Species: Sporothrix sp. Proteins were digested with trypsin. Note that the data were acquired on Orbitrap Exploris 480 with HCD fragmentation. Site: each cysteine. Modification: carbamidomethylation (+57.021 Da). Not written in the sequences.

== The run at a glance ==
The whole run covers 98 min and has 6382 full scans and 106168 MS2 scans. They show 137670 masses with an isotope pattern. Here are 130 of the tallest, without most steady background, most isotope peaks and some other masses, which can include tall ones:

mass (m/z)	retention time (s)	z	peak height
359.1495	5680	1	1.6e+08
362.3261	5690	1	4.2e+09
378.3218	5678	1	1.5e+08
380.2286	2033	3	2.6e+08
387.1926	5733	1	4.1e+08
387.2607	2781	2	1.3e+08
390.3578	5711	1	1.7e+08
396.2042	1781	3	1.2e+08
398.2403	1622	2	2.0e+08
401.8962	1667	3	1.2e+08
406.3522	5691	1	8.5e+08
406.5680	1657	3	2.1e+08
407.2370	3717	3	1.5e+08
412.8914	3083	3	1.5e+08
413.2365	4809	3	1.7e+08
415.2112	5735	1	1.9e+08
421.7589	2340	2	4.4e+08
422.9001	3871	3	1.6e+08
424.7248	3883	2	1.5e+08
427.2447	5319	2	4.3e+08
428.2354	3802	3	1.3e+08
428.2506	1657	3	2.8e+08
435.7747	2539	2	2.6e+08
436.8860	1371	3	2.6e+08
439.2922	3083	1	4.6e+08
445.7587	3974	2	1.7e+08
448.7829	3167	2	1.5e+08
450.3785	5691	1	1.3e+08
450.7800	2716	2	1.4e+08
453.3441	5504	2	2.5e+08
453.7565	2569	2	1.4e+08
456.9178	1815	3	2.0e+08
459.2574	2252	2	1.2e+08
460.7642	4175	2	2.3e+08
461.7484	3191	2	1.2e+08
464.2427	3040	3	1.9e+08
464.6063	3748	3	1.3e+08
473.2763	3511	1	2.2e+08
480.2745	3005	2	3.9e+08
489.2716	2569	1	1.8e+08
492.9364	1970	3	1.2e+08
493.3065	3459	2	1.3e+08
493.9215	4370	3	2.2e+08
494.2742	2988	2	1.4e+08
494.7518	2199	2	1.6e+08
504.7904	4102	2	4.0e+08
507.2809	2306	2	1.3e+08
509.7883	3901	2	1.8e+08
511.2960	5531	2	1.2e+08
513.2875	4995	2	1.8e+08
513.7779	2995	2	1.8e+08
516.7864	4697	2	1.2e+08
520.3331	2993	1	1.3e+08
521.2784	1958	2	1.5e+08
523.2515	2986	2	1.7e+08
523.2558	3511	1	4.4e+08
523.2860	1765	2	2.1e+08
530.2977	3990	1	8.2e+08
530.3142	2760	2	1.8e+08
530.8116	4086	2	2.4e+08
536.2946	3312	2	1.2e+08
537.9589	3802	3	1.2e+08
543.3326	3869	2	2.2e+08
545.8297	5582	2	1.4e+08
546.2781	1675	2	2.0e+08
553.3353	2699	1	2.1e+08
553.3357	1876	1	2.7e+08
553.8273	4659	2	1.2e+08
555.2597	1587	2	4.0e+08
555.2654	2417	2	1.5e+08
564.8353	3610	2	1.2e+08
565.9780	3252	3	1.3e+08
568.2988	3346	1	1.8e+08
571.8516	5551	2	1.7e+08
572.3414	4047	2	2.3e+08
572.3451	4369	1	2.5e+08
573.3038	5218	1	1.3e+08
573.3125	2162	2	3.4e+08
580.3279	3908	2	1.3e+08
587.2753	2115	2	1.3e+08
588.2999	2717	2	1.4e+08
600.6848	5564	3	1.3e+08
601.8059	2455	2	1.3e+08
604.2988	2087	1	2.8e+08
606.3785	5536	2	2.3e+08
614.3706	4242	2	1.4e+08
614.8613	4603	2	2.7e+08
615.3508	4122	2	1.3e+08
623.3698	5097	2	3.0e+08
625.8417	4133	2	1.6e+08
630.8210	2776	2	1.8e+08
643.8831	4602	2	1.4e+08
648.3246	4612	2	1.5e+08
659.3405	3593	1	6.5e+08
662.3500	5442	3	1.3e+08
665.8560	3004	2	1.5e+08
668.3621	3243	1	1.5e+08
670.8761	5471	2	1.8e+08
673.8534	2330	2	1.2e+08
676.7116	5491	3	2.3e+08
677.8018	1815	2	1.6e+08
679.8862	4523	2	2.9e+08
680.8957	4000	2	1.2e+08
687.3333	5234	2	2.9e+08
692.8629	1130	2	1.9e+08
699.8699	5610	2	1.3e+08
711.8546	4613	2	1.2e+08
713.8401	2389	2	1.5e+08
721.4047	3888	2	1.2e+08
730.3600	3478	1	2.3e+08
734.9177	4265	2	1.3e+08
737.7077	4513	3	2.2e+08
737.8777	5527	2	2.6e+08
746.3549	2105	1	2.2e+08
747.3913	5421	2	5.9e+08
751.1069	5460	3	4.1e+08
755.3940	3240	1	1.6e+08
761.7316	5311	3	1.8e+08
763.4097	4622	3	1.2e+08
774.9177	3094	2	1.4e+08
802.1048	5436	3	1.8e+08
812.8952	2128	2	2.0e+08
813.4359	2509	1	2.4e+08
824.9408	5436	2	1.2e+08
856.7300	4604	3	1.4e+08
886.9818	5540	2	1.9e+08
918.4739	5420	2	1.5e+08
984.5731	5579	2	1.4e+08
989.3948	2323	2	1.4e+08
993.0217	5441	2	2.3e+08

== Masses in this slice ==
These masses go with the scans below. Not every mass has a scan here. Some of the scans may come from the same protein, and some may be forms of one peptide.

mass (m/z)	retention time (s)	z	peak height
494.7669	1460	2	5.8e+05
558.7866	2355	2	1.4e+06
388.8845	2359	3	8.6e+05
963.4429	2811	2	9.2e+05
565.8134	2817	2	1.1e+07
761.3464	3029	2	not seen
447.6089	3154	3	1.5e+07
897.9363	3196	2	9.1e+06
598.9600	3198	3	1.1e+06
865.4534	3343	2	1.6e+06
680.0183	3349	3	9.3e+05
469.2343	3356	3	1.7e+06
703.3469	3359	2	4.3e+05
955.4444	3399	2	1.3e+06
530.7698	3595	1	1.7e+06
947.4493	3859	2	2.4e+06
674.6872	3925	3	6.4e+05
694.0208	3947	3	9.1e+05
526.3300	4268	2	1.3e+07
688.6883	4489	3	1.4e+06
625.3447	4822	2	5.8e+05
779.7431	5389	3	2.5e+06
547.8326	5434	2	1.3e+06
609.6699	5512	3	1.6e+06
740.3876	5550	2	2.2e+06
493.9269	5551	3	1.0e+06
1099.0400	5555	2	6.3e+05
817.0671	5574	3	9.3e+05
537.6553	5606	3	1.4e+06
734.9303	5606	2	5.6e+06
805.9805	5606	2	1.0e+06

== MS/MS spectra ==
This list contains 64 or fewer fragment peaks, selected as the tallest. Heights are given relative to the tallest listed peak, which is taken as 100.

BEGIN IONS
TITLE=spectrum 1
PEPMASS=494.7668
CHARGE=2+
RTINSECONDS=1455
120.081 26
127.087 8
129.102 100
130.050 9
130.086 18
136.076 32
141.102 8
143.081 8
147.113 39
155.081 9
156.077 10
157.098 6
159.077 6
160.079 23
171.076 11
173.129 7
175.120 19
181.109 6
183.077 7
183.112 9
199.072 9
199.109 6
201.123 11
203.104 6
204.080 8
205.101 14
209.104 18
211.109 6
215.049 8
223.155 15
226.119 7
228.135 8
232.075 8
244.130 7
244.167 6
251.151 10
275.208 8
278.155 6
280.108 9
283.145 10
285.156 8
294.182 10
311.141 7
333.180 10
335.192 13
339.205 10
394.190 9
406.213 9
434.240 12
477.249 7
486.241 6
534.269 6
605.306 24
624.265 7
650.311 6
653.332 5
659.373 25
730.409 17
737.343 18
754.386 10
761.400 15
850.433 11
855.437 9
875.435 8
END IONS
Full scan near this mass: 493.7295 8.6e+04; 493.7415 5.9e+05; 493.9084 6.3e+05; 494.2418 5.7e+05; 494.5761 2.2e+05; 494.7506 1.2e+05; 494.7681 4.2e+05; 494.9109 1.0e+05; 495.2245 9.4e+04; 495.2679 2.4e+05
Top hit: LNGVAQGAMK
Conf.: confident
Source protein: Amidase domain-containing protein (SEUCBS140593_000974, A0ABP0AUC6, Sporothrix eucalyptigena)
Fragment assignments:
147.113: y1
278.155: y2
406.213: y4
534.269: y5
605.306: y6
761.400: y8
875.435: y9
228.135: b2
285.156: b3
129.102: y1-H2O
130.086: y1-NH3
211.109: b2-NH3

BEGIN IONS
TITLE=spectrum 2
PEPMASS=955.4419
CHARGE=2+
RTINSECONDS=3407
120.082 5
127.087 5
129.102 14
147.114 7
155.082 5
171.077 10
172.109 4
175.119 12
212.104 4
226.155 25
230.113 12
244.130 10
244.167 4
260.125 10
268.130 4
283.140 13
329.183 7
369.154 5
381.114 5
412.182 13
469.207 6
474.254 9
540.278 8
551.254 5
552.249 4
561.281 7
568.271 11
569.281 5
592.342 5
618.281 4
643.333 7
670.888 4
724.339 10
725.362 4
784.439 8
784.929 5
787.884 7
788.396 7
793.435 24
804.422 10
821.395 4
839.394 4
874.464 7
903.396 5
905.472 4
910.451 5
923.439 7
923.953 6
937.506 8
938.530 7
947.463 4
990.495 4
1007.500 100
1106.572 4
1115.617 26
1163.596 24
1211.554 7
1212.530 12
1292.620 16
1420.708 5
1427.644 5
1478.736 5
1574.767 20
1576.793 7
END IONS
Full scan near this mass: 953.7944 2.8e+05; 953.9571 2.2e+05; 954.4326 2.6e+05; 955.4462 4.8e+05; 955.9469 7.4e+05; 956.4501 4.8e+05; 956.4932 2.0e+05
Top hit: TSM[+15.9949]PGQEGVPSVYSPMAR
Conf.: confident
Source protein: Amidase domain-containing protein (SEUCBS140593_000974, A0ABP0AUC6, Sporothrix eucalyptigena)
Fragment assignments:
175.119: y1
474.254: y4
561.281: y5
724.339: y6
910.451: y8
1007.500: y9
1106.572: y10
1163.596: y11
1292.620: y12
1420.708: y13
1574.767: y15
787.884: y15++
903.396: b9
171.077: b2-H2O
839.394: b9-CH4SO
283.140: PGQ internal
412.182: PGQE internal
469.207: PGQEG internal
568.271: PGQEGV internal

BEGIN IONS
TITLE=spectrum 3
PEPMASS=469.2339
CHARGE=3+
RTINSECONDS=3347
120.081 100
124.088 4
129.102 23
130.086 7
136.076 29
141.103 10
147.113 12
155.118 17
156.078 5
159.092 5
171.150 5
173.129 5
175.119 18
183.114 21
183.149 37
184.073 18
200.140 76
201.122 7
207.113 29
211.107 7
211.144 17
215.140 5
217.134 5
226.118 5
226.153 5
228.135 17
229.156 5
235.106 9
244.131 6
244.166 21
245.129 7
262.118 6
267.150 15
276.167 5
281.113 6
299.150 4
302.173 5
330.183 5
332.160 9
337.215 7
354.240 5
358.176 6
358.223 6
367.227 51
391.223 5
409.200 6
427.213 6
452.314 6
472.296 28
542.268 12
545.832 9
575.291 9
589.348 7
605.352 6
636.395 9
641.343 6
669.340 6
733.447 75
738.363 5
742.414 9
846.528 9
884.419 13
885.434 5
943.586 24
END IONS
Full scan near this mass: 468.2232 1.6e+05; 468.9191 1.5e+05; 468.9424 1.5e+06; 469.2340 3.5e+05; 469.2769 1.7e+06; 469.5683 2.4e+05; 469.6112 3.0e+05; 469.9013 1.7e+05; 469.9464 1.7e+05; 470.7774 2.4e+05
Top hit: FFNINEVHETR
Conf.: confident
Source protein: tRNA ligase (trl1, A0ABP0BG84, Sporothrix eucalyptigena)
Fragment assignments:
175.119: y1
276.167: y2
542.268: y4
641.343: y5
884.419: y7
267.150: a2
120.081: imm F
Further peaks fit a co-eluting peptide: NLSFPLPHRVPK [z=3] - y1 147.113, b2 228.135, y2 244.166, y5 636.395, y6 733.447, y7 846.528, y8 943.586

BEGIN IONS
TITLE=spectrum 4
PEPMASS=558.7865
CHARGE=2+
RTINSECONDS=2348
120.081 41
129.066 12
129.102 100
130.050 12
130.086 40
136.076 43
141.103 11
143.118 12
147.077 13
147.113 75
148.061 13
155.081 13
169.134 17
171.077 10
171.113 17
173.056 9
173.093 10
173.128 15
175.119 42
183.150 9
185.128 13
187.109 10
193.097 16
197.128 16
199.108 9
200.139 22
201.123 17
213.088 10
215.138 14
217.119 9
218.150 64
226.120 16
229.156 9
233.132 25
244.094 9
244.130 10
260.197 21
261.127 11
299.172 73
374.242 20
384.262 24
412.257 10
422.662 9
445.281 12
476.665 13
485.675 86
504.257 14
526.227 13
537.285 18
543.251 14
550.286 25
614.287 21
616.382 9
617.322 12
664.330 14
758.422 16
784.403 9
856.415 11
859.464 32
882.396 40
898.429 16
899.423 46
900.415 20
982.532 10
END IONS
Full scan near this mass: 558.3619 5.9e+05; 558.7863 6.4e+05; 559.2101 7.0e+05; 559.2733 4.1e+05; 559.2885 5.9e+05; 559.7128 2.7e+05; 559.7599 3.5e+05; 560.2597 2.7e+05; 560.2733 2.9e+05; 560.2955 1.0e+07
Top hit: [+43.0058]-RVEDALGDAK
Conf.: likely
Source protein: Amidase domain-containing protein (SEUCBS140593_000974, A0ABP0AUC6, Sporothrix eucalyptigena), if the peptide is right
Fragment assignments:
147.113: y1
218.150: y2
543.251: b4
614.287: b5
784.403: b7
899.423: b8
129.102: y1-H2O
130.086: y1-NH3
200.139: y2-H2O
201.123: y2-NH3
526.227: b4-NH3
882.396: b8-NH3
244.094: GDA internal

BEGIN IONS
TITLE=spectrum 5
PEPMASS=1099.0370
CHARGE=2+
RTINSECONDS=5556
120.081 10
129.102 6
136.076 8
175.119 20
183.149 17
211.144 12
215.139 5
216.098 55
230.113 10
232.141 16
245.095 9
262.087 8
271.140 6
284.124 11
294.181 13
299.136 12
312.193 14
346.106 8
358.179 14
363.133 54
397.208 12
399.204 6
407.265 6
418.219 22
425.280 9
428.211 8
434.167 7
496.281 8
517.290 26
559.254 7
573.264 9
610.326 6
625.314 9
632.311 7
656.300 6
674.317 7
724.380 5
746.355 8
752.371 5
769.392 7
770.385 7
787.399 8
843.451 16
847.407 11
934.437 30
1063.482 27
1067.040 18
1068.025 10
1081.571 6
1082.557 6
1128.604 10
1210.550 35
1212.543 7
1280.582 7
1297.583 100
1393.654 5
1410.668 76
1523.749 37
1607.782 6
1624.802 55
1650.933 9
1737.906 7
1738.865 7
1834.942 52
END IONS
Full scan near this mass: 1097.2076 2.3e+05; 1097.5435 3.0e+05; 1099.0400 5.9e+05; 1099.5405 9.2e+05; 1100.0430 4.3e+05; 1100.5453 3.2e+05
Top hit: TNM[+15.9949]PITLLSFESTNDVWGR
Conf.: confident
Source protein: Amidase domain-containing protein (SEUCBS140593_000974, A0ABP0AUC6, Sporothrix eucalyptigena)
Fragment assignments:
175.119: y1
232.141: y2
418.219: y3
517.290: y4
632.311: y5
746.355: y6
847.407: y7
934.437: y8
1063.482: y9
1210.550: y10
1297.583: y11
1410.668: y12
1523.749: y13
1624.802: y14
1834.942: y16
216.098: b2
363.133: b3
573.264: b5
674.317: b6
787.399: b7
1607.782: y14-NH3
299.136: b3-CH4SO
346.106: b3-NH3
656.300: b6-H2O
769.392: b7-H2O
1067.040: precursor-CH4SO++
183.149: PI-CO internal
211.144: PI internal
215.139: IT internal
245.095: M[+15.9949]P internal
262.087: NM[+15.9949] internal
294.181: PIT-H2O internal
312.193: PIT internal
358.179: M[+15.9949]PI internal
120.081: imm F

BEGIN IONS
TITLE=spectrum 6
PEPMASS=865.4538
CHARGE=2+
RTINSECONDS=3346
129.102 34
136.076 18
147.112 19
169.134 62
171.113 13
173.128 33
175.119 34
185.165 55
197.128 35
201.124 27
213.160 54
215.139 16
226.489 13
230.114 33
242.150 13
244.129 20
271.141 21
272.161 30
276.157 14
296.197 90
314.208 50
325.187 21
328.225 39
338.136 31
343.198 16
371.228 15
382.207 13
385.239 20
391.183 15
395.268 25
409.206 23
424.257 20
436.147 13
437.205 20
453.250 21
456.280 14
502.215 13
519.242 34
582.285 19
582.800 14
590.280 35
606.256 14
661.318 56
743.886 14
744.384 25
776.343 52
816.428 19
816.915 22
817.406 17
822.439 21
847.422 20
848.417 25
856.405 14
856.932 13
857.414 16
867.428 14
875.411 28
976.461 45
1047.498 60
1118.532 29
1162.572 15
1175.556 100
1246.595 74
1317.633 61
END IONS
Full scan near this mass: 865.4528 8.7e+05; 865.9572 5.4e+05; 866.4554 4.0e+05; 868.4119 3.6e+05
Top hit: VLTVAAGAATVDAAQDEK
Conf.: confident
Source protein: DUF3824 domain-containing protein (SEUCBS140593_002869, A0ABP0BA40, Sporothrix eucalyptigena)
Fragment assignments:
147.112: y1
276.157: y2
391.183: y3
519.242: y4
590.280: y5
661.318: y6
776.343: y7
875.411: y8
976.461: y9
1047.498: y10
1118.532: y11
1175.556: y12
1246.595: y13
1317.633: y14
213.160: b2
314.208: b3
129.102: y1-H2O
502.215: y4-NH3
296.197: b3-H2O
395.268: b4-H2O
185.165: a2
171.113: VA internal
173.128: TV-CO internal
197.128: LT-H2O internal
201.124: TV internal
215.139: LT internal
242.150: VAA internal
244.129: AAT internal
271.141: AAQ internal
272.161: TVA internal
343.198: TVAA internal

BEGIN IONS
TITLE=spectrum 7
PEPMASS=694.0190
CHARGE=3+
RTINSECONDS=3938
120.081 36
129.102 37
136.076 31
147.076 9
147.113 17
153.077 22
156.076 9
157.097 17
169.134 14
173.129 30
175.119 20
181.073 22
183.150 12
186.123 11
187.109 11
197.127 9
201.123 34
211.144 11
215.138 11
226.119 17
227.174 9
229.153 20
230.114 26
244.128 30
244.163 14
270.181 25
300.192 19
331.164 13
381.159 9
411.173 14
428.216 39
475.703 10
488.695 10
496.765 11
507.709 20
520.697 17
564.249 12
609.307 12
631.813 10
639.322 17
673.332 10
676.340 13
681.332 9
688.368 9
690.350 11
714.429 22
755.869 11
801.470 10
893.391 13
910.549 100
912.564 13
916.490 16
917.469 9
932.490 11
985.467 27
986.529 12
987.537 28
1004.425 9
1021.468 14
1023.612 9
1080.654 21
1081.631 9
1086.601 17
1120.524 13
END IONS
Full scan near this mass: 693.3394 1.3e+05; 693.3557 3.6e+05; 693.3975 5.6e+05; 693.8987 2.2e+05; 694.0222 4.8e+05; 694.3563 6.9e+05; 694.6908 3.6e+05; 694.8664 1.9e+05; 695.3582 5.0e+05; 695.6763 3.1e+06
Top hit: [+43.0058]-HYDSVAM[+15.9949]HGLPVGVQVVGR
Conf.: unlikely
Source protein: a variant or close relative of Amidase domain-containing protein (SEUCBS140593_000974, A0ABP0AUC6, Sporothrix eucalyptigena), if the peptide is right
Fragment assignments:
175.119: y1
714.429: y7
910.549: y9
1080.654: y11
181.073: b1
153.077: a1
136.076: imm Y

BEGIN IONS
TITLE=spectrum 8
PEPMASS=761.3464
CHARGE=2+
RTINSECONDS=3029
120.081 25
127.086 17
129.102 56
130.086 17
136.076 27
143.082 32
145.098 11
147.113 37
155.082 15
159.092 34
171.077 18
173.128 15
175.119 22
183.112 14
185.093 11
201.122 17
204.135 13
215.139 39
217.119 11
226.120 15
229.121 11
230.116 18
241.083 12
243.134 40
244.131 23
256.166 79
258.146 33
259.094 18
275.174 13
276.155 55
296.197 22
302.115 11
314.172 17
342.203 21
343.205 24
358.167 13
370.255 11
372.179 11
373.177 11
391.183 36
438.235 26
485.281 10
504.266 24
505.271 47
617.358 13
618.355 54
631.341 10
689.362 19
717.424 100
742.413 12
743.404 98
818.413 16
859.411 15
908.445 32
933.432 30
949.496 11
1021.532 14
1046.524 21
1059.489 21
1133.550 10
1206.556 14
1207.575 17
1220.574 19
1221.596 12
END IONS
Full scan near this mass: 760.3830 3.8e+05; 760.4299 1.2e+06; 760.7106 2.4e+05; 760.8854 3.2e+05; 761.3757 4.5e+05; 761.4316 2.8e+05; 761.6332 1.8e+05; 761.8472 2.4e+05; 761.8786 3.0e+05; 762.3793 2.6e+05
Top hit: WDSSIDESGVEAAR
Conf.: probable
Source protein: Phenol 2-monooxygenase (SEUCBS140593_001733, A0ABP0B0Q9, Sporothrix eucalyptigena)
Fragment assignments:
175.119: y1
689.362: y7
818.413: y8
933.432: y9
1046.524: y10
1133.550: y11
1220.574: y12
302.115: b2
159.092: imm W

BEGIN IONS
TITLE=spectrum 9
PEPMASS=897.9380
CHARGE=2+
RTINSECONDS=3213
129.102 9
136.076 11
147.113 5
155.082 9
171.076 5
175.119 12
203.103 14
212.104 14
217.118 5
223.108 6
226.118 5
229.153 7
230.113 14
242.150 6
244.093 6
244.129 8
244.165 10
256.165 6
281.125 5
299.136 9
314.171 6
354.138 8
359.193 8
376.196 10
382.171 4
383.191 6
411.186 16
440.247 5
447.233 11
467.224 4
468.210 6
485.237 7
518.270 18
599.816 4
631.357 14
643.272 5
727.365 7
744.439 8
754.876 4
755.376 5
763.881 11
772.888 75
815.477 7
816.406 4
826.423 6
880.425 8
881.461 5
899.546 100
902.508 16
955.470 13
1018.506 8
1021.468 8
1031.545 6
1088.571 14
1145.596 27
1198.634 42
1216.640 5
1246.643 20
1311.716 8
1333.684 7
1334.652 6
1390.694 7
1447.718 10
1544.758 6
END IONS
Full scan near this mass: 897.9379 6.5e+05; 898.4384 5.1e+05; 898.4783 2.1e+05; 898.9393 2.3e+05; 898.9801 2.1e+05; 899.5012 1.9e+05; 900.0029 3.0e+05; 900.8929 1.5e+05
Top hit: YSPGGSTGGESALLAAGGSR
Conf.: confident
Source protein: a variant or close relative of Amidase domain-containing protein (SEUCBS140593_000974, A0ABP0AUC6, Sporothrix eucalyptigena)
Fragment assignments:
175.119: y1
376.196: y4
447.233: y5
518.270: y6
631.357: y7
744.439: y8
815.477: y9
902.508: y10
1031.545: y11
1088.571: y12
1145.596: y13
1246.643: y14
1333.684: y15
1390.694: y16
1447.718: y17
1544.758: y18
772.888: y18++
816.406: y19++
763.881: y18-H2O++
223.108: a2
155.082: PG internal
212.104: PGG internal
244.093: GGE internal
256.165: LAA internal
299.136: SPGG internal
136.076: imm Y

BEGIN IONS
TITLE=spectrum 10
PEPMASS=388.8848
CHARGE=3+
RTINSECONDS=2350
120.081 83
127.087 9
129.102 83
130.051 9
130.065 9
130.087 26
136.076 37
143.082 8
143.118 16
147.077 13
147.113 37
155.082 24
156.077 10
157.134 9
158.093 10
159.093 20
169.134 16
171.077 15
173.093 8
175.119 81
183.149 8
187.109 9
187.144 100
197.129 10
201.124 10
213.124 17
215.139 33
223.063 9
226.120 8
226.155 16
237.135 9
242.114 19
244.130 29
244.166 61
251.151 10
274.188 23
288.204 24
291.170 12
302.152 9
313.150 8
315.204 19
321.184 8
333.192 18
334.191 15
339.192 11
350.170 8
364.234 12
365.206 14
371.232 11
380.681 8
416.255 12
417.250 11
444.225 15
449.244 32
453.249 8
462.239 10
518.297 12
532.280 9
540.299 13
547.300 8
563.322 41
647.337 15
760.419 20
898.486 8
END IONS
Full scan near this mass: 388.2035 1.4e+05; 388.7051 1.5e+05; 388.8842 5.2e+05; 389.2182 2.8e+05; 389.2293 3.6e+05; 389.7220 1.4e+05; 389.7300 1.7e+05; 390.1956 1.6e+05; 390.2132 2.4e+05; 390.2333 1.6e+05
Top hit: no confident match

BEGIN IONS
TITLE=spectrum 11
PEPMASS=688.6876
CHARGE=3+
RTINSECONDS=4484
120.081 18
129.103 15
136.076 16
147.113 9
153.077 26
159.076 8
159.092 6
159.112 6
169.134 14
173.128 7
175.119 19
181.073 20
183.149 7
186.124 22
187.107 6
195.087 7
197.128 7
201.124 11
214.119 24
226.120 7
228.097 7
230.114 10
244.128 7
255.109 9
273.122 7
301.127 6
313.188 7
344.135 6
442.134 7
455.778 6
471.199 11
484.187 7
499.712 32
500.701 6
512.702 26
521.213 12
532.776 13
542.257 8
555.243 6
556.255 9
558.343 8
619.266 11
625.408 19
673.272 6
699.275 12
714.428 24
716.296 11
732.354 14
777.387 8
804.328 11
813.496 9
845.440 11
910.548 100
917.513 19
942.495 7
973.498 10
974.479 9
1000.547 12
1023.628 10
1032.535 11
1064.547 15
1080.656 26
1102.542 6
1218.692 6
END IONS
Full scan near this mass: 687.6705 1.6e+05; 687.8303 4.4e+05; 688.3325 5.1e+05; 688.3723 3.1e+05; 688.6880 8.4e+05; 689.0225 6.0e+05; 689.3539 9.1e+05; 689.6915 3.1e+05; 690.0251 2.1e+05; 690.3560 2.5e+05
Top hit: [+43.0058]-HYDSVAMHGLPVGVQVVGR
Conf.: probable
Source protein: a variant or close relative of Amidase domain-containing protein (SEUCBS140593_000974, A0ABP0AUC6, Sporothrix eucalyptigena)
Fragment assignments:
175.119: y1
714.428: y7
813.496: y8
910.548: y9
455.778: y9++
1023.628: y10
1080.656: y11
942.495: y18++
181.073: b1
344.135: b2
716.296: b6
521.213: b9++
153.077: a1
1032.535: precursor++
136.076: imm Y

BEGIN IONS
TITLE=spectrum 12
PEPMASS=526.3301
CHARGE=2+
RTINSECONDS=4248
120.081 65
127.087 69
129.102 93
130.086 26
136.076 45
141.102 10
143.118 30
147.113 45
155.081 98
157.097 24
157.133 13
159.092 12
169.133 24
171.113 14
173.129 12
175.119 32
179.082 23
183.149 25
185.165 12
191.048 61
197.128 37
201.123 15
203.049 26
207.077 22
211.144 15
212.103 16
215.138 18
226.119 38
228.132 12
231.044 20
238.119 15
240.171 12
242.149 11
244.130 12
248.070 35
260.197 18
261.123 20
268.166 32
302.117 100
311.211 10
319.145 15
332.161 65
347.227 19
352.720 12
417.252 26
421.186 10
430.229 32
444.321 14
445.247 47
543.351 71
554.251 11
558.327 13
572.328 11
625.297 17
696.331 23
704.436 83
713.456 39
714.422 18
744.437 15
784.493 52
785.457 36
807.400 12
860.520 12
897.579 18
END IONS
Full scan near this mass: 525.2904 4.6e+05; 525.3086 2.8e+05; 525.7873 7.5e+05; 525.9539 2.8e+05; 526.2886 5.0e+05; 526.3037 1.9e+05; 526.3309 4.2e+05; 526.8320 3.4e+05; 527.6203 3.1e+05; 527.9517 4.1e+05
Top hit: GPLAGIPVSLK
Conf.: confident
Source protein: Amidase domain-containing protein (SEUCBS140593_000974, A0ABP0AUC6, Sporothrix eucalyptigena)
Fragment assignments:
147.113: y1
260.197: y2
347.227: y3
543.351: y5
713.456: y7
784.493: y8
897.579: y9
155.081: b2
268.166: b3
129.102: y1-H2O
130.086: y1-NH3
127.087: a2
240.171: a3
242.149: LAG internal

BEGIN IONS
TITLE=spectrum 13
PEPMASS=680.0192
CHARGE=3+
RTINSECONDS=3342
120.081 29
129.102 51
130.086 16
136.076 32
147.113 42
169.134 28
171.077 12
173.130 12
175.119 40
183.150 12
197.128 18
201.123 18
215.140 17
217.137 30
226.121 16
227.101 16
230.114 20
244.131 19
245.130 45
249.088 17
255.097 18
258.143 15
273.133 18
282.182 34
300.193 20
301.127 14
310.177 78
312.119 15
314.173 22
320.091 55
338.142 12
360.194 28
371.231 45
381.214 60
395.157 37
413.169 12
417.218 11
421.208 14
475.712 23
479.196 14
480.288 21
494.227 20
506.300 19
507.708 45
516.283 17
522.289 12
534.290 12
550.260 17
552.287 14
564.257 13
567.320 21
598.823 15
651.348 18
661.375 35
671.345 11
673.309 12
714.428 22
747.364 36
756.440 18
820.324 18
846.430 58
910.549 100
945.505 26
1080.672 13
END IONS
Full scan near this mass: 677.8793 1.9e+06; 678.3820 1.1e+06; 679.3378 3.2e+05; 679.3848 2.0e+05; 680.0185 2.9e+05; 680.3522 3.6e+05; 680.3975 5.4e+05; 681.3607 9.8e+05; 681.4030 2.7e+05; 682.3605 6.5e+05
Top hit: HYDSVAM[+15.9949]HGLPVGVQVVGR picked at isotope +1
Conf.: possible
Source protein: a variant or close relative of Amidase domain-containing protein (SEUCBS140593_000974, A0ABP0AUC6, Sporothrix eucalyptigena), if the peptide is right
Fragment assignments:
175.119: y1
714.428: y7
910.549: y9
1080.672: y11
301.127: b2
820.324: b7
479.196: b8++
507.708: b9++
564.257: b10++
273.133: a2
258.143: SVA internal
136.076: imm Y

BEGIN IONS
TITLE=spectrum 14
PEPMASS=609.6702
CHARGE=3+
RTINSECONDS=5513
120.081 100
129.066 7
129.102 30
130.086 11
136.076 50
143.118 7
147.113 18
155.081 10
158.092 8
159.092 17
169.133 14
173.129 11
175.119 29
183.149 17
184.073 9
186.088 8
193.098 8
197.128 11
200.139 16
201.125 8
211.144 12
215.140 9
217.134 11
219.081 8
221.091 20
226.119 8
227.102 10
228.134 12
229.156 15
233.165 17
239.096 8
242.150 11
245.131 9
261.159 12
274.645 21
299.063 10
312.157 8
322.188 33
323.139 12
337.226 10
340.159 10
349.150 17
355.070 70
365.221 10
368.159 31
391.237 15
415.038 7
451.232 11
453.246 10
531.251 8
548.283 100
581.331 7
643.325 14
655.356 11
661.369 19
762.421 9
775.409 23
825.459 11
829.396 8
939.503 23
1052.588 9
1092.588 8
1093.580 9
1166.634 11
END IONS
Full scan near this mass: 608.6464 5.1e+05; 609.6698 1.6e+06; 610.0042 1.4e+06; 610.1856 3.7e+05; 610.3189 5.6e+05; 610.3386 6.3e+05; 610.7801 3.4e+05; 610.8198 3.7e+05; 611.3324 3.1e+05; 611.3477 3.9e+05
Top hit: AGLYLHGINLNLPQ[+0.9840]FR
Conf.: confident
Source protein: tRNA ligase (trl1, A0ABP0BG84, Sporothrix eucalyptigena)
Fragment assignments:
175.119: y1
322.188: y2
451.232: y3
226.119: y3++
548.283: y4
274.645: y4++
661.369: y5
775.409: y6
129.066: b2
242.150: b3
655.356: b6
825.459: b8
939.503: b9
1052.588: b10
1166.634: b11
158.092: y1-NH3
531.251: y4-NH3
183.149: LP-CO internal
200.139: IN-CO internal
211.144: LP internal
227.102: PQ[+0.9840] internal
228.134: IN internal
120.081: imm F
136.076: imm Y

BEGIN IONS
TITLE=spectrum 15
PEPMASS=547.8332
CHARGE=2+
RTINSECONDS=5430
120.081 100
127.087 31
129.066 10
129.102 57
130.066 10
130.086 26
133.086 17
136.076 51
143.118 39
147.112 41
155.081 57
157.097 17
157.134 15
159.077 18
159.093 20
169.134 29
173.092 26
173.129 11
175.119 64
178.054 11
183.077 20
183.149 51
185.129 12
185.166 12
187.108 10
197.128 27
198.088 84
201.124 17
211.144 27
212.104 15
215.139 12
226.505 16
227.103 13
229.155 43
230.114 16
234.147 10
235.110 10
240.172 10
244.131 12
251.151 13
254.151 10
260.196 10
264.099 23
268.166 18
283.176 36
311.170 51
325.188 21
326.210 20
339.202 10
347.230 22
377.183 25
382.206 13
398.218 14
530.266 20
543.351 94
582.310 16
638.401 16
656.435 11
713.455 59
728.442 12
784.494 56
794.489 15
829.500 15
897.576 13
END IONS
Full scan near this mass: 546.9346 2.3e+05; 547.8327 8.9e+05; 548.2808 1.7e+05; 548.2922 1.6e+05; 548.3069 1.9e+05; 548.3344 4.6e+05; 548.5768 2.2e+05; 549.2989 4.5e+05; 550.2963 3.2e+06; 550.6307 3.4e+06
Relative to scan 12, the neutral mass is about 43.01 Da heavier. The peaks in common include scan 12's y1, y2, y3, y5, y7, y8 and y9. Moved by the same mass: that scan's b2 to 198.088, b3 to 311.170.
Top hit: [+43.0058]-GPLAGIPVSLK
Conf.: probable
Source protein: Amidase domain-containing protein (SEUCBS140593_000974, A0ABP0AUC6, Sporothrix eucalyptigena)
Fragment assignments:
147.112: y1
260.196: y2
347.230: y3
543.351: y5
656.435: y6
713.455: y7
784.494: y8
897.576: y9
198.088: b2
311.170: b3
382.206: b4
129.102: y1-H2O
130.086: y1-NH3
283.176: a3
268.166: GIP internal
339.202: PLAG internal

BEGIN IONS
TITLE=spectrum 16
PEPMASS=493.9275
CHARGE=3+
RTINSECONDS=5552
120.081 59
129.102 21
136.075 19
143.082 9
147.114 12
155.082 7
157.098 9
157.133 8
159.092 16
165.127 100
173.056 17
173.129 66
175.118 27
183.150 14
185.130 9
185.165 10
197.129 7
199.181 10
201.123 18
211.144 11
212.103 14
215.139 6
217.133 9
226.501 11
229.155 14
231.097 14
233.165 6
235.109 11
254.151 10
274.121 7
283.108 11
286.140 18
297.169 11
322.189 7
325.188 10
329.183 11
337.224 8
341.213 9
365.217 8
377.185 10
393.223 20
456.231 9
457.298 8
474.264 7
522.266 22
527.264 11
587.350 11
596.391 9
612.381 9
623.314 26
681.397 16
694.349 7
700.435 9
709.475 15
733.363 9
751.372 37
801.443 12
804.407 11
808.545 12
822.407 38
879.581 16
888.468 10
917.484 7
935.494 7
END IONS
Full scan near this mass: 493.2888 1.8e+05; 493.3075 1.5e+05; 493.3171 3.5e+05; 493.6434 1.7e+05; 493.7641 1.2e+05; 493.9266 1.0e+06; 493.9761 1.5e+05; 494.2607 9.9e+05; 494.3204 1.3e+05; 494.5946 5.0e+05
Top hit: AAMASLIAGATEAFR
Conf.: confident
Source protein: DUF3824 domain-containing protein (SEUCBS140593_002869, A0ABP0BA40, Sporothrix eucalyptigena)
Fragment assignments:
175.118: y1
322.189: y2
393.223: y3
522.266: y4
623.314: y5
694.349: y6
751.372: y7
822.407: y8
935.494: y9
143.082: b2
274.121: b3
733.363: y7-H2O
917.484: y9-H2O
527.264: b6-H2O
120.081: imm F

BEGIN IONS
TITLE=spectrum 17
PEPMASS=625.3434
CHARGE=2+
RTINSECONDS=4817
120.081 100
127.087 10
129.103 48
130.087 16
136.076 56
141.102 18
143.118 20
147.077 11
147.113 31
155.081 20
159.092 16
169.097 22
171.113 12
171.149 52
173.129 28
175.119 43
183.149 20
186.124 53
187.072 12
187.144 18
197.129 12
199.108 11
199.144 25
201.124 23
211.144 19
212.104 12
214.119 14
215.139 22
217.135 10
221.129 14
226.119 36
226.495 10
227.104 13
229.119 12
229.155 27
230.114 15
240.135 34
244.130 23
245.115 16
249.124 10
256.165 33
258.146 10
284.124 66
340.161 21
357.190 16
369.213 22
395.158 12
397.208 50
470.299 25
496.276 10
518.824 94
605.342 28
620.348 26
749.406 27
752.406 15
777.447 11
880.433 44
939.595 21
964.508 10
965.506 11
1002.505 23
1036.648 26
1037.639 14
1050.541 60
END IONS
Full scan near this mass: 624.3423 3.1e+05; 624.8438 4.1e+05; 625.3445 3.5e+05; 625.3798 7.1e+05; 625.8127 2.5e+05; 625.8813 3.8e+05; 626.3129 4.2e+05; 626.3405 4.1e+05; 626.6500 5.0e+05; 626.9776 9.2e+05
Top hit: VVGIMEGFIQR picked at isotope +1
Conf.: confident
Source protein: tRNA ligase (trl1, A0ABP0BG84, Sporothrix eucalyptigena)
Fragment assignments:
175.119: y1
620.348: y5
880.433: y7
1050.541: y9
199.144: b2
256.165: b3
171.149: a2
120.081: imm F

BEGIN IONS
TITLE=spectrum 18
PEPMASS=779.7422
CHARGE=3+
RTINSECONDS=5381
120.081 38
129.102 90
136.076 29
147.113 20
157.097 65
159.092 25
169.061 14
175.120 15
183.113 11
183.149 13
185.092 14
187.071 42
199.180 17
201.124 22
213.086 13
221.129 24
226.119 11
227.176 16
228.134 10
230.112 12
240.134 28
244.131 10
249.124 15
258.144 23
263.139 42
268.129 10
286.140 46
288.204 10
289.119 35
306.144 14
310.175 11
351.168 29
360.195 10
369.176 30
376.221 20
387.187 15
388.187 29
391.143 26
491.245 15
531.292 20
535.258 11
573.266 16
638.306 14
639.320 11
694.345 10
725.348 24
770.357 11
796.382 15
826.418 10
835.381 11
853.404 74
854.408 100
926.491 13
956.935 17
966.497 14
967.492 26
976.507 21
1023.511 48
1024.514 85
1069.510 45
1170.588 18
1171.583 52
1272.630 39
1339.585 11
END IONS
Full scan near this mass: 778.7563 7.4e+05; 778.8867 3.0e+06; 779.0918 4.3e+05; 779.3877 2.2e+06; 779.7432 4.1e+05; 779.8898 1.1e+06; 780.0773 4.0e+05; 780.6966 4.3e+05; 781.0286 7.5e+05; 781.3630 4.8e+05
Top hit: not identified
A peptide near this m/z would explain some peaks: EGVTFGIGASFDTQK [z=2] - y1 147.113, b2 187.071, b3 286.140, y3 376.221, b4 387.187, y4 491.245, y6 725.348, y7 796.382, y8 853.404, y10 1023.511

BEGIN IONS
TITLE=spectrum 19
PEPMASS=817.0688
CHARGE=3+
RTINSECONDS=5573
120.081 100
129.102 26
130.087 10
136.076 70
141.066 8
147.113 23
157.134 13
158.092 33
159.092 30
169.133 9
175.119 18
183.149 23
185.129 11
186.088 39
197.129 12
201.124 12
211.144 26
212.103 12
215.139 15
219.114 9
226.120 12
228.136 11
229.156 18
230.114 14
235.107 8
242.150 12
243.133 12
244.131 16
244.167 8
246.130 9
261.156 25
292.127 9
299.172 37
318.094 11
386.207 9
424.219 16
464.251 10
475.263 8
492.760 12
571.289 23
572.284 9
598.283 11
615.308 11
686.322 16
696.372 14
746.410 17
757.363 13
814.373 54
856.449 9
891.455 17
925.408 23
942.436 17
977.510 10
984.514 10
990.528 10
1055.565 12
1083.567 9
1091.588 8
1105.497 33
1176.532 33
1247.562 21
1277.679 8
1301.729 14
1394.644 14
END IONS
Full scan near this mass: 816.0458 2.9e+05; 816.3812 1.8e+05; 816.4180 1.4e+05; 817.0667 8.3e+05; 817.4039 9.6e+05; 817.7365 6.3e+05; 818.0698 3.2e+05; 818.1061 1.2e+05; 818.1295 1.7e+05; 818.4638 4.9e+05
Top hit: NALSSAALGAAGAFAAYQGADFYNK
Conf.: confident
Source protein: DUF3824 domain-containing protein (SEUCBS140593_002869, A0ABP0BA40, Sporothrix eucalyptigena)
Fragment assignments:
147.113: y1
261.156: y2
424.219: y3
571.289: y4
686.322: y5
757.363: y6
814.373: y7
942.436: y8
1105.497: y9
1176.532: y10
1247.562: y11
1394.644: y12
186.088: b2
299.172: b3
386.207: b4
615.308: b7
856.449: b10
984.514: b12
1055.565: b13
129.102: y1-H2O
130.087: y1-NH3
244.131: y2-NH3
925.408: y8-NH3
598.283: b7-NH3
158.092: a2
157.134: AL-CO internal
185.129: AL internal
201.124: LS internal
212.103: SAA-H2O internal
219.114: AF internal
230.114: SAA internal
235.107: AY internal
242.150: ALG internal
292.127: YQ internal
120.081: imm F
136.076: imm Y

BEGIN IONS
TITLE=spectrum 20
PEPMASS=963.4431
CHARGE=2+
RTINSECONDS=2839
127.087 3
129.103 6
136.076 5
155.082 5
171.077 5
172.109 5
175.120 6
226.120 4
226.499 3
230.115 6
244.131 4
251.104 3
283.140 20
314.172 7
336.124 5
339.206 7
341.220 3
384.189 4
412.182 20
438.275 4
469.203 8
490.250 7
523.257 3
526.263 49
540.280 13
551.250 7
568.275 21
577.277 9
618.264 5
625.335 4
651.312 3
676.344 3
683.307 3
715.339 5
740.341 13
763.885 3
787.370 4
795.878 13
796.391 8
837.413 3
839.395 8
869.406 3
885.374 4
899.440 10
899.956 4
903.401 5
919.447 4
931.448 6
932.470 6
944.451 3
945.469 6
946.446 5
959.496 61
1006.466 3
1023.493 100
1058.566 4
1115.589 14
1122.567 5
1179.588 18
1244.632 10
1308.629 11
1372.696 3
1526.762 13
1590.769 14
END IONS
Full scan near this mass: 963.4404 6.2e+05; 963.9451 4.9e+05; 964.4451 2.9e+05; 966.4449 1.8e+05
Relative to scan 2, this peptide measures about 16.00 Da heavier. The peaks in common include that scan's b9 and y1. Shifted by that mass: scan 2's y4 to 490.250, y5 to 577.277, y6 to 740.341, y9 to 1023.493, y10 to 1122.567.
Top hit: TSM[+15.9949]PGQEGVPSVYSPM[+15.9949]AR
Conf.: confident
Source protein: Amidase domain-containing protein (SEUCBS140593_000974, A0ABP0AUC6, Sporothrix eucalyptigena)
Fragment assignments:
175.120: y1
490.250: y4
577.277: y5
740.341: y6
1023.493: y9
1122.567: y10
1179.588: y11
1308.629: y12
1590.769: y15
795.878: y15++
869.406: y16++
336.124: b3
618.264: b6
903.401: b9
676.344: y6-CH4SO
959.496: y9-CH4SO
1006.466: y9-NH3
1058.566: y10-CH4SO
1115.589: y11-CH4SO
1244.632: y12-CH4SO
1372.696: y13-CH4SO
1526.762: y15-CH4SO
763.885: y15-CH4SO++
787.370: y15-NH3++
171.077: b2-H2O
683.307: b7-CH4SO
839.395: b9-CH4SO
885.374: b9-H2O
931.448: precursor-CH4SO++
283.140: PGQ internal
412.182: PGQE internal
469.203: PGQEG internal
568.275: PGQEGV internal
136.076: imm Y

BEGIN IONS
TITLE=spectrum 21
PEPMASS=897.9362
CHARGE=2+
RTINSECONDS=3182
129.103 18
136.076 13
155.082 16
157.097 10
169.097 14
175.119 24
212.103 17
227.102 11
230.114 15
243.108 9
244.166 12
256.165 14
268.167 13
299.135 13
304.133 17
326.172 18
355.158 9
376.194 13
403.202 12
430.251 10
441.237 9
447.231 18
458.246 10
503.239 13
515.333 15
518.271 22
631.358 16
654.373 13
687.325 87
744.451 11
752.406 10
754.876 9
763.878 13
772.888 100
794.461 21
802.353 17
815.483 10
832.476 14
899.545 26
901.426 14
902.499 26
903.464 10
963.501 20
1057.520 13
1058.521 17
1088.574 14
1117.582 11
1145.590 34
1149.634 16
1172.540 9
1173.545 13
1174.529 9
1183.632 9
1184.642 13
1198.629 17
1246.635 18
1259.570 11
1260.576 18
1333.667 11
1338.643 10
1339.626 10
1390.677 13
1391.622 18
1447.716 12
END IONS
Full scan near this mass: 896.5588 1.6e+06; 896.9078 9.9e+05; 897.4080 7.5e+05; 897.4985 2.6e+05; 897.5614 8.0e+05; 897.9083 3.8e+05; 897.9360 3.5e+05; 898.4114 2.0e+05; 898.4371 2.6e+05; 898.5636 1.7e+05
The same precursor as scan 9. Shared peaks include that scan's y10, y12, y13, y14, y15, y16, y17 and y18++.
Top hit: YSPGGSTGGESALLAAGGSR
Conf.: confident
Source protein: a variant or close relative of Amidase domain-containing protein (SEUCBS140593_000974, A0ABP0AUC6, Sporothrix eucalyptigena)
Fragment assignments:
175.119: y1
376.194: y4
447.231: y5
518.271: y6
631.358: y7
744.451: y8
815.483: y9
902.499: y10
1088.574: y12
1145.590: y13
1246.635: y14
1333.667: y15
1390.677: y16
1447.716: y17
772.888: y18++
687.325: y16-NH3++
763.878: y18-H2O++
1259.570: b14-H2O
155.082: PG internal
212.103: PGG internal
256.165: LAA internal
299.135: SPGG internal
136.076: imm Y

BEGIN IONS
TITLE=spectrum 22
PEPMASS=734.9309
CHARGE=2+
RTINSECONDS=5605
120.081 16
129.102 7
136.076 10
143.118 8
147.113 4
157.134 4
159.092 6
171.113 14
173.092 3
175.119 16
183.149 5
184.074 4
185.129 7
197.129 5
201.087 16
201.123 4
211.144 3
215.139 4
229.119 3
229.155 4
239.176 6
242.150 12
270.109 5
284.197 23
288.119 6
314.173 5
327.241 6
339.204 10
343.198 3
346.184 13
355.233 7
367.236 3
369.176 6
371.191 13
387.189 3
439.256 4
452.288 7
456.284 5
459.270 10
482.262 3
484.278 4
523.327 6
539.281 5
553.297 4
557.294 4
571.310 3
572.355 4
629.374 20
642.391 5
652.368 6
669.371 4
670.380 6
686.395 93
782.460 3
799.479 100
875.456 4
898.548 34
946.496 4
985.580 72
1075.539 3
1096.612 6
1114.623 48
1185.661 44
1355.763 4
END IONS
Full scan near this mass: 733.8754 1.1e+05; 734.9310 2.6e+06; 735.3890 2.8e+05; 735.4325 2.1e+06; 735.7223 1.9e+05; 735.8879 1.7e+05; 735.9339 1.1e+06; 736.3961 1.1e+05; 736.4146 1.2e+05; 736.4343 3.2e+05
Top hit: LGIAESVIGGLLGNR
Conf.: likely
Next best: LGLAESVIGGLLGNR, unlikely
The I/L forms fit the peaks equally well.
Source protein: DUF3824 domain-containing protein (SEUCBS140593_002869, A0ABP0BA40, Sporothrix eucalyptigena)
Fragment assignments, taking the likeliest candidate:
175.119: y1
346.184: y3
459.270: y4
572.355: y5
629.374: y6
686.395: y7
799.479: y8
898.548: y9
985.580: y10
1114.623: y11
1185.661: y12
1355.763: y14
171.113: b2
284.197: b3
355.233: b4
484.278: b5
571.310: b6
670.380: b7
669.371: y7-NH3
782.460: y8-NH3
1096.612: y11-H2O
553.297: b6-H2O
652.368: b7-H2O
143.118: a2
327.241: a4
456.284: a5
157.134: IA-CO internal
173.092: AE-CO internal
185.129: IA internal
201.087: AE internal
242.150: GIA internal
270.109: AES-H2O internal
288.119: AES internal
314.173: IAE internal
371.191: GIAE internal
387.189: AESV internal

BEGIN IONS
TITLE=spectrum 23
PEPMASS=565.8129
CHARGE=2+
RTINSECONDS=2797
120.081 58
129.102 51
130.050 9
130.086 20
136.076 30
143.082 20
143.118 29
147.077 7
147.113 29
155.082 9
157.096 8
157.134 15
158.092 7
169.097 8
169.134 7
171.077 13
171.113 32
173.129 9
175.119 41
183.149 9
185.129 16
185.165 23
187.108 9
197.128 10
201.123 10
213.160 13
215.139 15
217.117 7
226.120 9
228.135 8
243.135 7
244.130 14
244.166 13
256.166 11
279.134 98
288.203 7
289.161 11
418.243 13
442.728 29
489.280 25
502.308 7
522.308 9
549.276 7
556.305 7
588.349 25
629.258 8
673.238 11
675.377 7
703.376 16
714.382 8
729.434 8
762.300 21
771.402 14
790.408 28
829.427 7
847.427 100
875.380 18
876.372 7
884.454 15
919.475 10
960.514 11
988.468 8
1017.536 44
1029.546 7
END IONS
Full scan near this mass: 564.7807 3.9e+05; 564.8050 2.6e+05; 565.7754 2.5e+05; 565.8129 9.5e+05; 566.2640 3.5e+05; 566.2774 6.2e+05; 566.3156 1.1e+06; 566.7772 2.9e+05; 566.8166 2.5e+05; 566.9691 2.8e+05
Top hit: IGIGSDVAGSVR
Conf.: confident
Source protein: Amidase domain-containing protein (SEUCBS140593_000974, A0ABP0AUC6, Sporothrix eucalyptigena)
Fragment assignments:
175.119: y1
418.243: y4
489.280: y5
588.349: y6
703.376: y7
790.408: y8
847.427: y9
960.514: y10
1017.536: y11
171.113: b2
158.092: y1-NH3
143.118: a2
226.120: GSV-H2O internal
228.135: GIG internal
244.130: GSV internal

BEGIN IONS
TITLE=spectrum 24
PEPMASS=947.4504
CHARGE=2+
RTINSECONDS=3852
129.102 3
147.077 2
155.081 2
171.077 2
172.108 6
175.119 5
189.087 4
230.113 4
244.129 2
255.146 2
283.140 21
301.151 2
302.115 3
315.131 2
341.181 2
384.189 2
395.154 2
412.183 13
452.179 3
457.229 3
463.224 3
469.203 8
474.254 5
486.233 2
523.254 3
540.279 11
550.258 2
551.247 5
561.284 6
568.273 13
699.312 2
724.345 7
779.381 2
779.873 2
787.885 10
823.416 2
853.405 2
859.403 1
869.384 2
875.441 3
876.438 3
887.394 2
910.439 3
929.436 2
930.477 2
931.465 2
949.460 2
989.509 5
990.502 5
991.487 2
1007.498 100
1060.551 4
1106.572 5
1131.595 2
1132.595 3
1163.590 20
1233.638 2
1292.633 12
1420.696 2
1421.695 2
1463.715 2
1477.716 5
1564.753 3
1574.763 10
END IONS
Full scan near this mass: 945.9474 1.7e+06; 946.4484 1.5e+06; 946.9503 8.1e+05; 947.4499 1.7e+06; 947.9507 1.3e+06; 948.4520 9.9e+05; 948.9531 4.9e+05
Against scan 2, the neutral mass is about 15.98 Da lighter. The peaks in common include that scan's y8, y9, y10, y11, y12, y13, y15 and y15++. Moved by the same mass: scan 2's b9 to 887.394.
Top hit: TSMPGQEGVPSVYSPMAR
Conf.: confident
Source protein: Amidase domain-containing protein (SEUCBS140593_000974, A0ABP0AUC6, Sporothrix eucalyptigena)
Fragment assignments:
175.119: y1
474.254: y4
561.284: y5
724.345: y6
823.416: y7
910.439: y8
1007.498: y9
1106.572: y10
1163.590: y11
1292.633: y12
1420.696: y13
1477.716: y14
1574.763: y15
787.885: y15++
853.405: y16++
189.087: b2
887.394: b9
457.229: y4-NH3
779.381: y15-NH3++
171.077: b2-H2O
302.115: b3-H2O
869.384: b9-H2O
859.403: a9
155.081: PG internal
283.140: PGQ internal
315.131: GQE internal
341.181: GVPS internal
412.183: PGQE internal
469.203: PGQEG internal
568.273: PGQEGV internal
1421.695: y13 iso1

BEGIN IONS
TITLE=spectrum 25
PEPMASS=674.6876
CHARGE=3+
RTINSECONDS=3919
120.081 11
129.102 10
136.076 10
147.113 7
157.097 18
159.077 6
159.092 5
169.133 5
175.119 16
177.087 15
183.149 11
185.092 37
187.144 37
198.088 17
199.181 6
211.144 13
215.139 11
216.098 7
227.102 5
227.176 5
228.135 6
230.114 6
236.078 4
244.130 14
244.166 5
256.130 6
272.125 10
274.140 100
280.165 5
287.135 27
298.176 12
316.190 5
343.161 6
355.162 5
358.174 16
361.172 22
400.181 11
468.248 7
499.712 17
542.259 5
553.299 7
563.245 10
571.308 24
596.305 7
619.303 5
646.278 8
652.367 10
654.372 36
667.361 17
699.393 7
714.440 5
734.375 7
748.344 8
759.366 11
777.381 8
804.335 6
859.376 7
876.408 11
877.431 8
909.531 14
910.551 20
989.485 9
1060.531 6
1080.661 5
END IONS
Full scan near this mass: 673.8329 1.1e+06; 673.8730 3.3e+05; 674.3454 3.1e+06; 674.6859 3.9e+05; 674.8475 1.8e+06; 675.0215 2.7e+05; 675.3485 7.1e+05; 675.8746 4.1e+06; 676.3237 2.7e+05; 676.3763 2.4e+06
Top hit: HYDSVAMHGLPVGVQVVGR picked at isotope +1
Conf.: likely
Source protein: a variant or close relative of Amidase domain-containing protein (SEUCBS140593_000974, A0ABP0AUC6, Sporothrix eucalyptigena), if the peptide is right
Fragment assignments:
175.119: y1
714.440: y7
910.551: y9
1080.661: y11
804.335: b7
499.712: b9++
136.076: imm Y

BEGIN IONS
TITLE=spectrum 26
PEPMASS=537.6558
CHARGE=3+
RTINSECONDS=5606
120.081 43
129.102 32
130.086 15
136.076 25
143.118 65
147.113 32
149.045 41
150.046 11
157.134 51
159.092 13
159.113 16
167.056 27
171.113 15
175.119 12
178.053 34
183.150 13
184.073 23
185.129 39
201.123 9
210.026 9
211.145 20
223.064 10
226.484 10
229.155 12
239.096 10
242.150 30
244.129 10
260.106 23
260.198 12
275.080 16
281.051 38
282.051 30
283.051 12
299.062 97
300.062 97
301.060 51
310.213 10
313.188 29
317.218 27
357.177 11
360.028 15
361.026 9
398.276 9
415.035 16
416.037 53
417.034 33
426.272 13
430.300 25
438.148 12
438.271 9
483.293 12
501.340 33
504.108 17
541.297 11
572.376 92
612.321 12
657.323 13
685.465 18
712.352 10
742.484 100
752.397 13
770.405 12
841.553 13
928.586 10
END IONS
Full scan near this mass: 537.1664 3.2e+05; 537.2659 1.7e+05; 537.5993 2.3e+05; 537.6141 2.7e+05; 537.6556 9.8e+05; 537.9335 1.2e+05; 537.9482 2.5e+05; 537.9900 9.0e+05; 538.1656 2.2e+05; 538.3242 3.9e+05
Top hit: ALLQDAASVGIAALGIK
Conf.: confident
Source protein: DUF3824 domain-containing protein (SEUCBS140593_002869, A0ABP0BA40, Sporothrix eucalyptigena)
Fragment assignments:
147.113: y1
260.198: y2
317.218: y3
159.113: y3++
430.300: y4
501.340: y5
572.376: y6
685.465: y7
742.484: y8
841.553: y9
928.586: y10
185.129: b2
426.272: b4
541.297: b5
770.405: b8
129.102: y1-H2O
130.086: y1-NH3
752.397: b8-H2O
157.134: a2
398.276: a4
242.150: GIA internal
244.129: SVG internal
313.188: GIAA internal
357.177: LQD internal

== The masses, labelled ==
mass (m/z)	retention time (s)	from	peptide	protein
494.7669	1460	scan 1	LNGVAQGAMK	Amidase domain-containing protein (A0ABP0AUC6)
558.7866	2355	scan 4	[+43.0058]-RVEDALGDAK (uncertain)	Amidase domain-containing protein (A0ABP0AUC6), if the peptide is right
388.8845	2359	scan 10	no label	-
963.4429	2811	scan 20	TSM[+15.9949]PGQEGVPSVYSPM[+15.9949]AR	Amidase domain-containing protein (A0ABP0AUC6)
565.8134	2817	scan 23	IGIGSDVAGSVR	Amidase domain-containing protein (A0ABP0AUC6)
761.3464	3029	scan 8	WDSSIDESGVEAAR	Phenol 2-monooxygenase (A0ABP0B0Q9)
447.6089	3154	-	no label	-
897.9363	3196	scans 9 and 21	YSPGGSTGGESALLAAGGSR	a variant or close relative of Amidase domain-containing protein (A0ABP0AUC6)
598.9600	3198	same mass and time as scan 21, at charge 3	YSPGGSTGGESALLAAGGSR	a variant or close relative of Amidase domain-containing protein (A0ABP0AUC6)
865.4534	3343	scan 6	VLTVAAGAATVDAAQDEK	DUF3824 domain-containing protein (A0ABP0BA40)
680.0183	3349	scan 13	HYDSVAM[+15.9949]HGLPVGVQVVGR picked at isotope +1 (uncertain)	a variant or close relative of Amidase domain-containing protein (A0ABP0AUC6), if the peptide is right
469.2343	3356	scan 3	FFNINEVHETR	trl1
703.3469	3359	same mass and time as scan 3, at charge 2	FFNINEVHETR	trl1
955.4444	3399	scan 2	TSM[+15.9949]PGQEGVPSVYSPMAR	Amidase domain-containing protein (A0ABP0AUC6)
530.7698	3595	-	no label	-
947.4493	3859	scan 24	TSMPGQEGVPSVYSPMAR	Amidase domain-containing protein (A0ABP0AUC6)
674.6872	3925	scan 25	HYDSVAMHGLPVGVQVVGR picked at isotope +1 (uncertain)	a variant or close relative of Amidase domain-containing protein (A0ABP0AUC6), if the peptide is right
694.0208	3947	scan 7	[+43.0058]-HYDSVAM[+15.9949]HGLPVGVQVVGR (only a guess)	a variant or close relative of Amidase domain-containing protein (A0ABP0AUC6), if the peptide is right
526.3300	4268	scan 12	GPLAGIPVSLK	Amidase domain-containing protein (A0ABP0AUC6)
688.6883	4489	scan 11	[+43.0058]-HYDSVAMHGLPVGVQVVGR	a variant or close relative of Amidase domain-containing protein (A0ABP0AUC6)
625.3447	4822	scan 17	VVGIMEGFIQR picked at isotope +1	trl1
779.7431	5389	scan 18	no label	-
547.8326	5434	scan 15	[+43.0058]-GPLAGIPVSLK	Amidase domain-containing protein (A0ABP0AUC6)
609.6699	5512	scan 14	AGLYLHGINLNLPQ[+0.9840]FR	trl1
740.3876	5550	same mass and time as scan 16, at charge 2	AAMASLIAGATEAFR	DUF3824 domain-containing protein (A0ABP0BA40)
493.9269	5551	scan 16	AAMASLIAGATEAFR	DUF3824 domain-containing protein (A0ABP0BA40)
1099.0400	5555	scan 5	TNM[+15.9949]PITLLSFESTNDVWGR	Amidase domain-containing protein (A0ABP0AUC6)
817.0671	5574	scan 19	NALSSAALGAAGAFAAYQGADFYNK	DUF3824 domain-containing protein (A0ABP0BA40)
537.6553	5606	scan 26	ALLQDAASVGIAALGIK	DUF3824 domain-containing protein (A0ABP0BA40)
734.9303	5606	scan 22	LGIAESVIGGLLGNR (I or L uncertain)	DUF3824 domain-containing protein (A0ABP0BA40)
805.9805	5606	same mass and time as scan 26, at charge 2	ALLQDAASVGIAALGIK	DUF3824 domain-containing protein (A0ABP0BA40)

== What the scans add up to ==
- Scans 1, 2, 5, 9, 11, 12, 15, 20, 21, 23 and 24: 7 peptides of Amidase domain-containing protein (SEUCBS140593_000974, A0ABP0AUC6, Sporothrix eucalyptigena) or of its close relatives. Scans 4, 7, 13 and 25 may belong here too.
- Scans 3, 14 and 17: 3 peptides of tRNA ligase (trl1, A0ABP0BG84, Sporothrix eucalyptigena). These scans cover residues 114-124, 229-244 and 539-549 of its 836 residues.
- Scans 6, 16, 19, 22 and 26: 5 peptides of DUF3824 domain-containing protein (SEUCBS140593_002869, A0ABP0BA40, Sporothrix eucalyptigena). These scans cover residues 166-190, 284-298, 314-331, 335-349 and 607-623 of its 715 residues.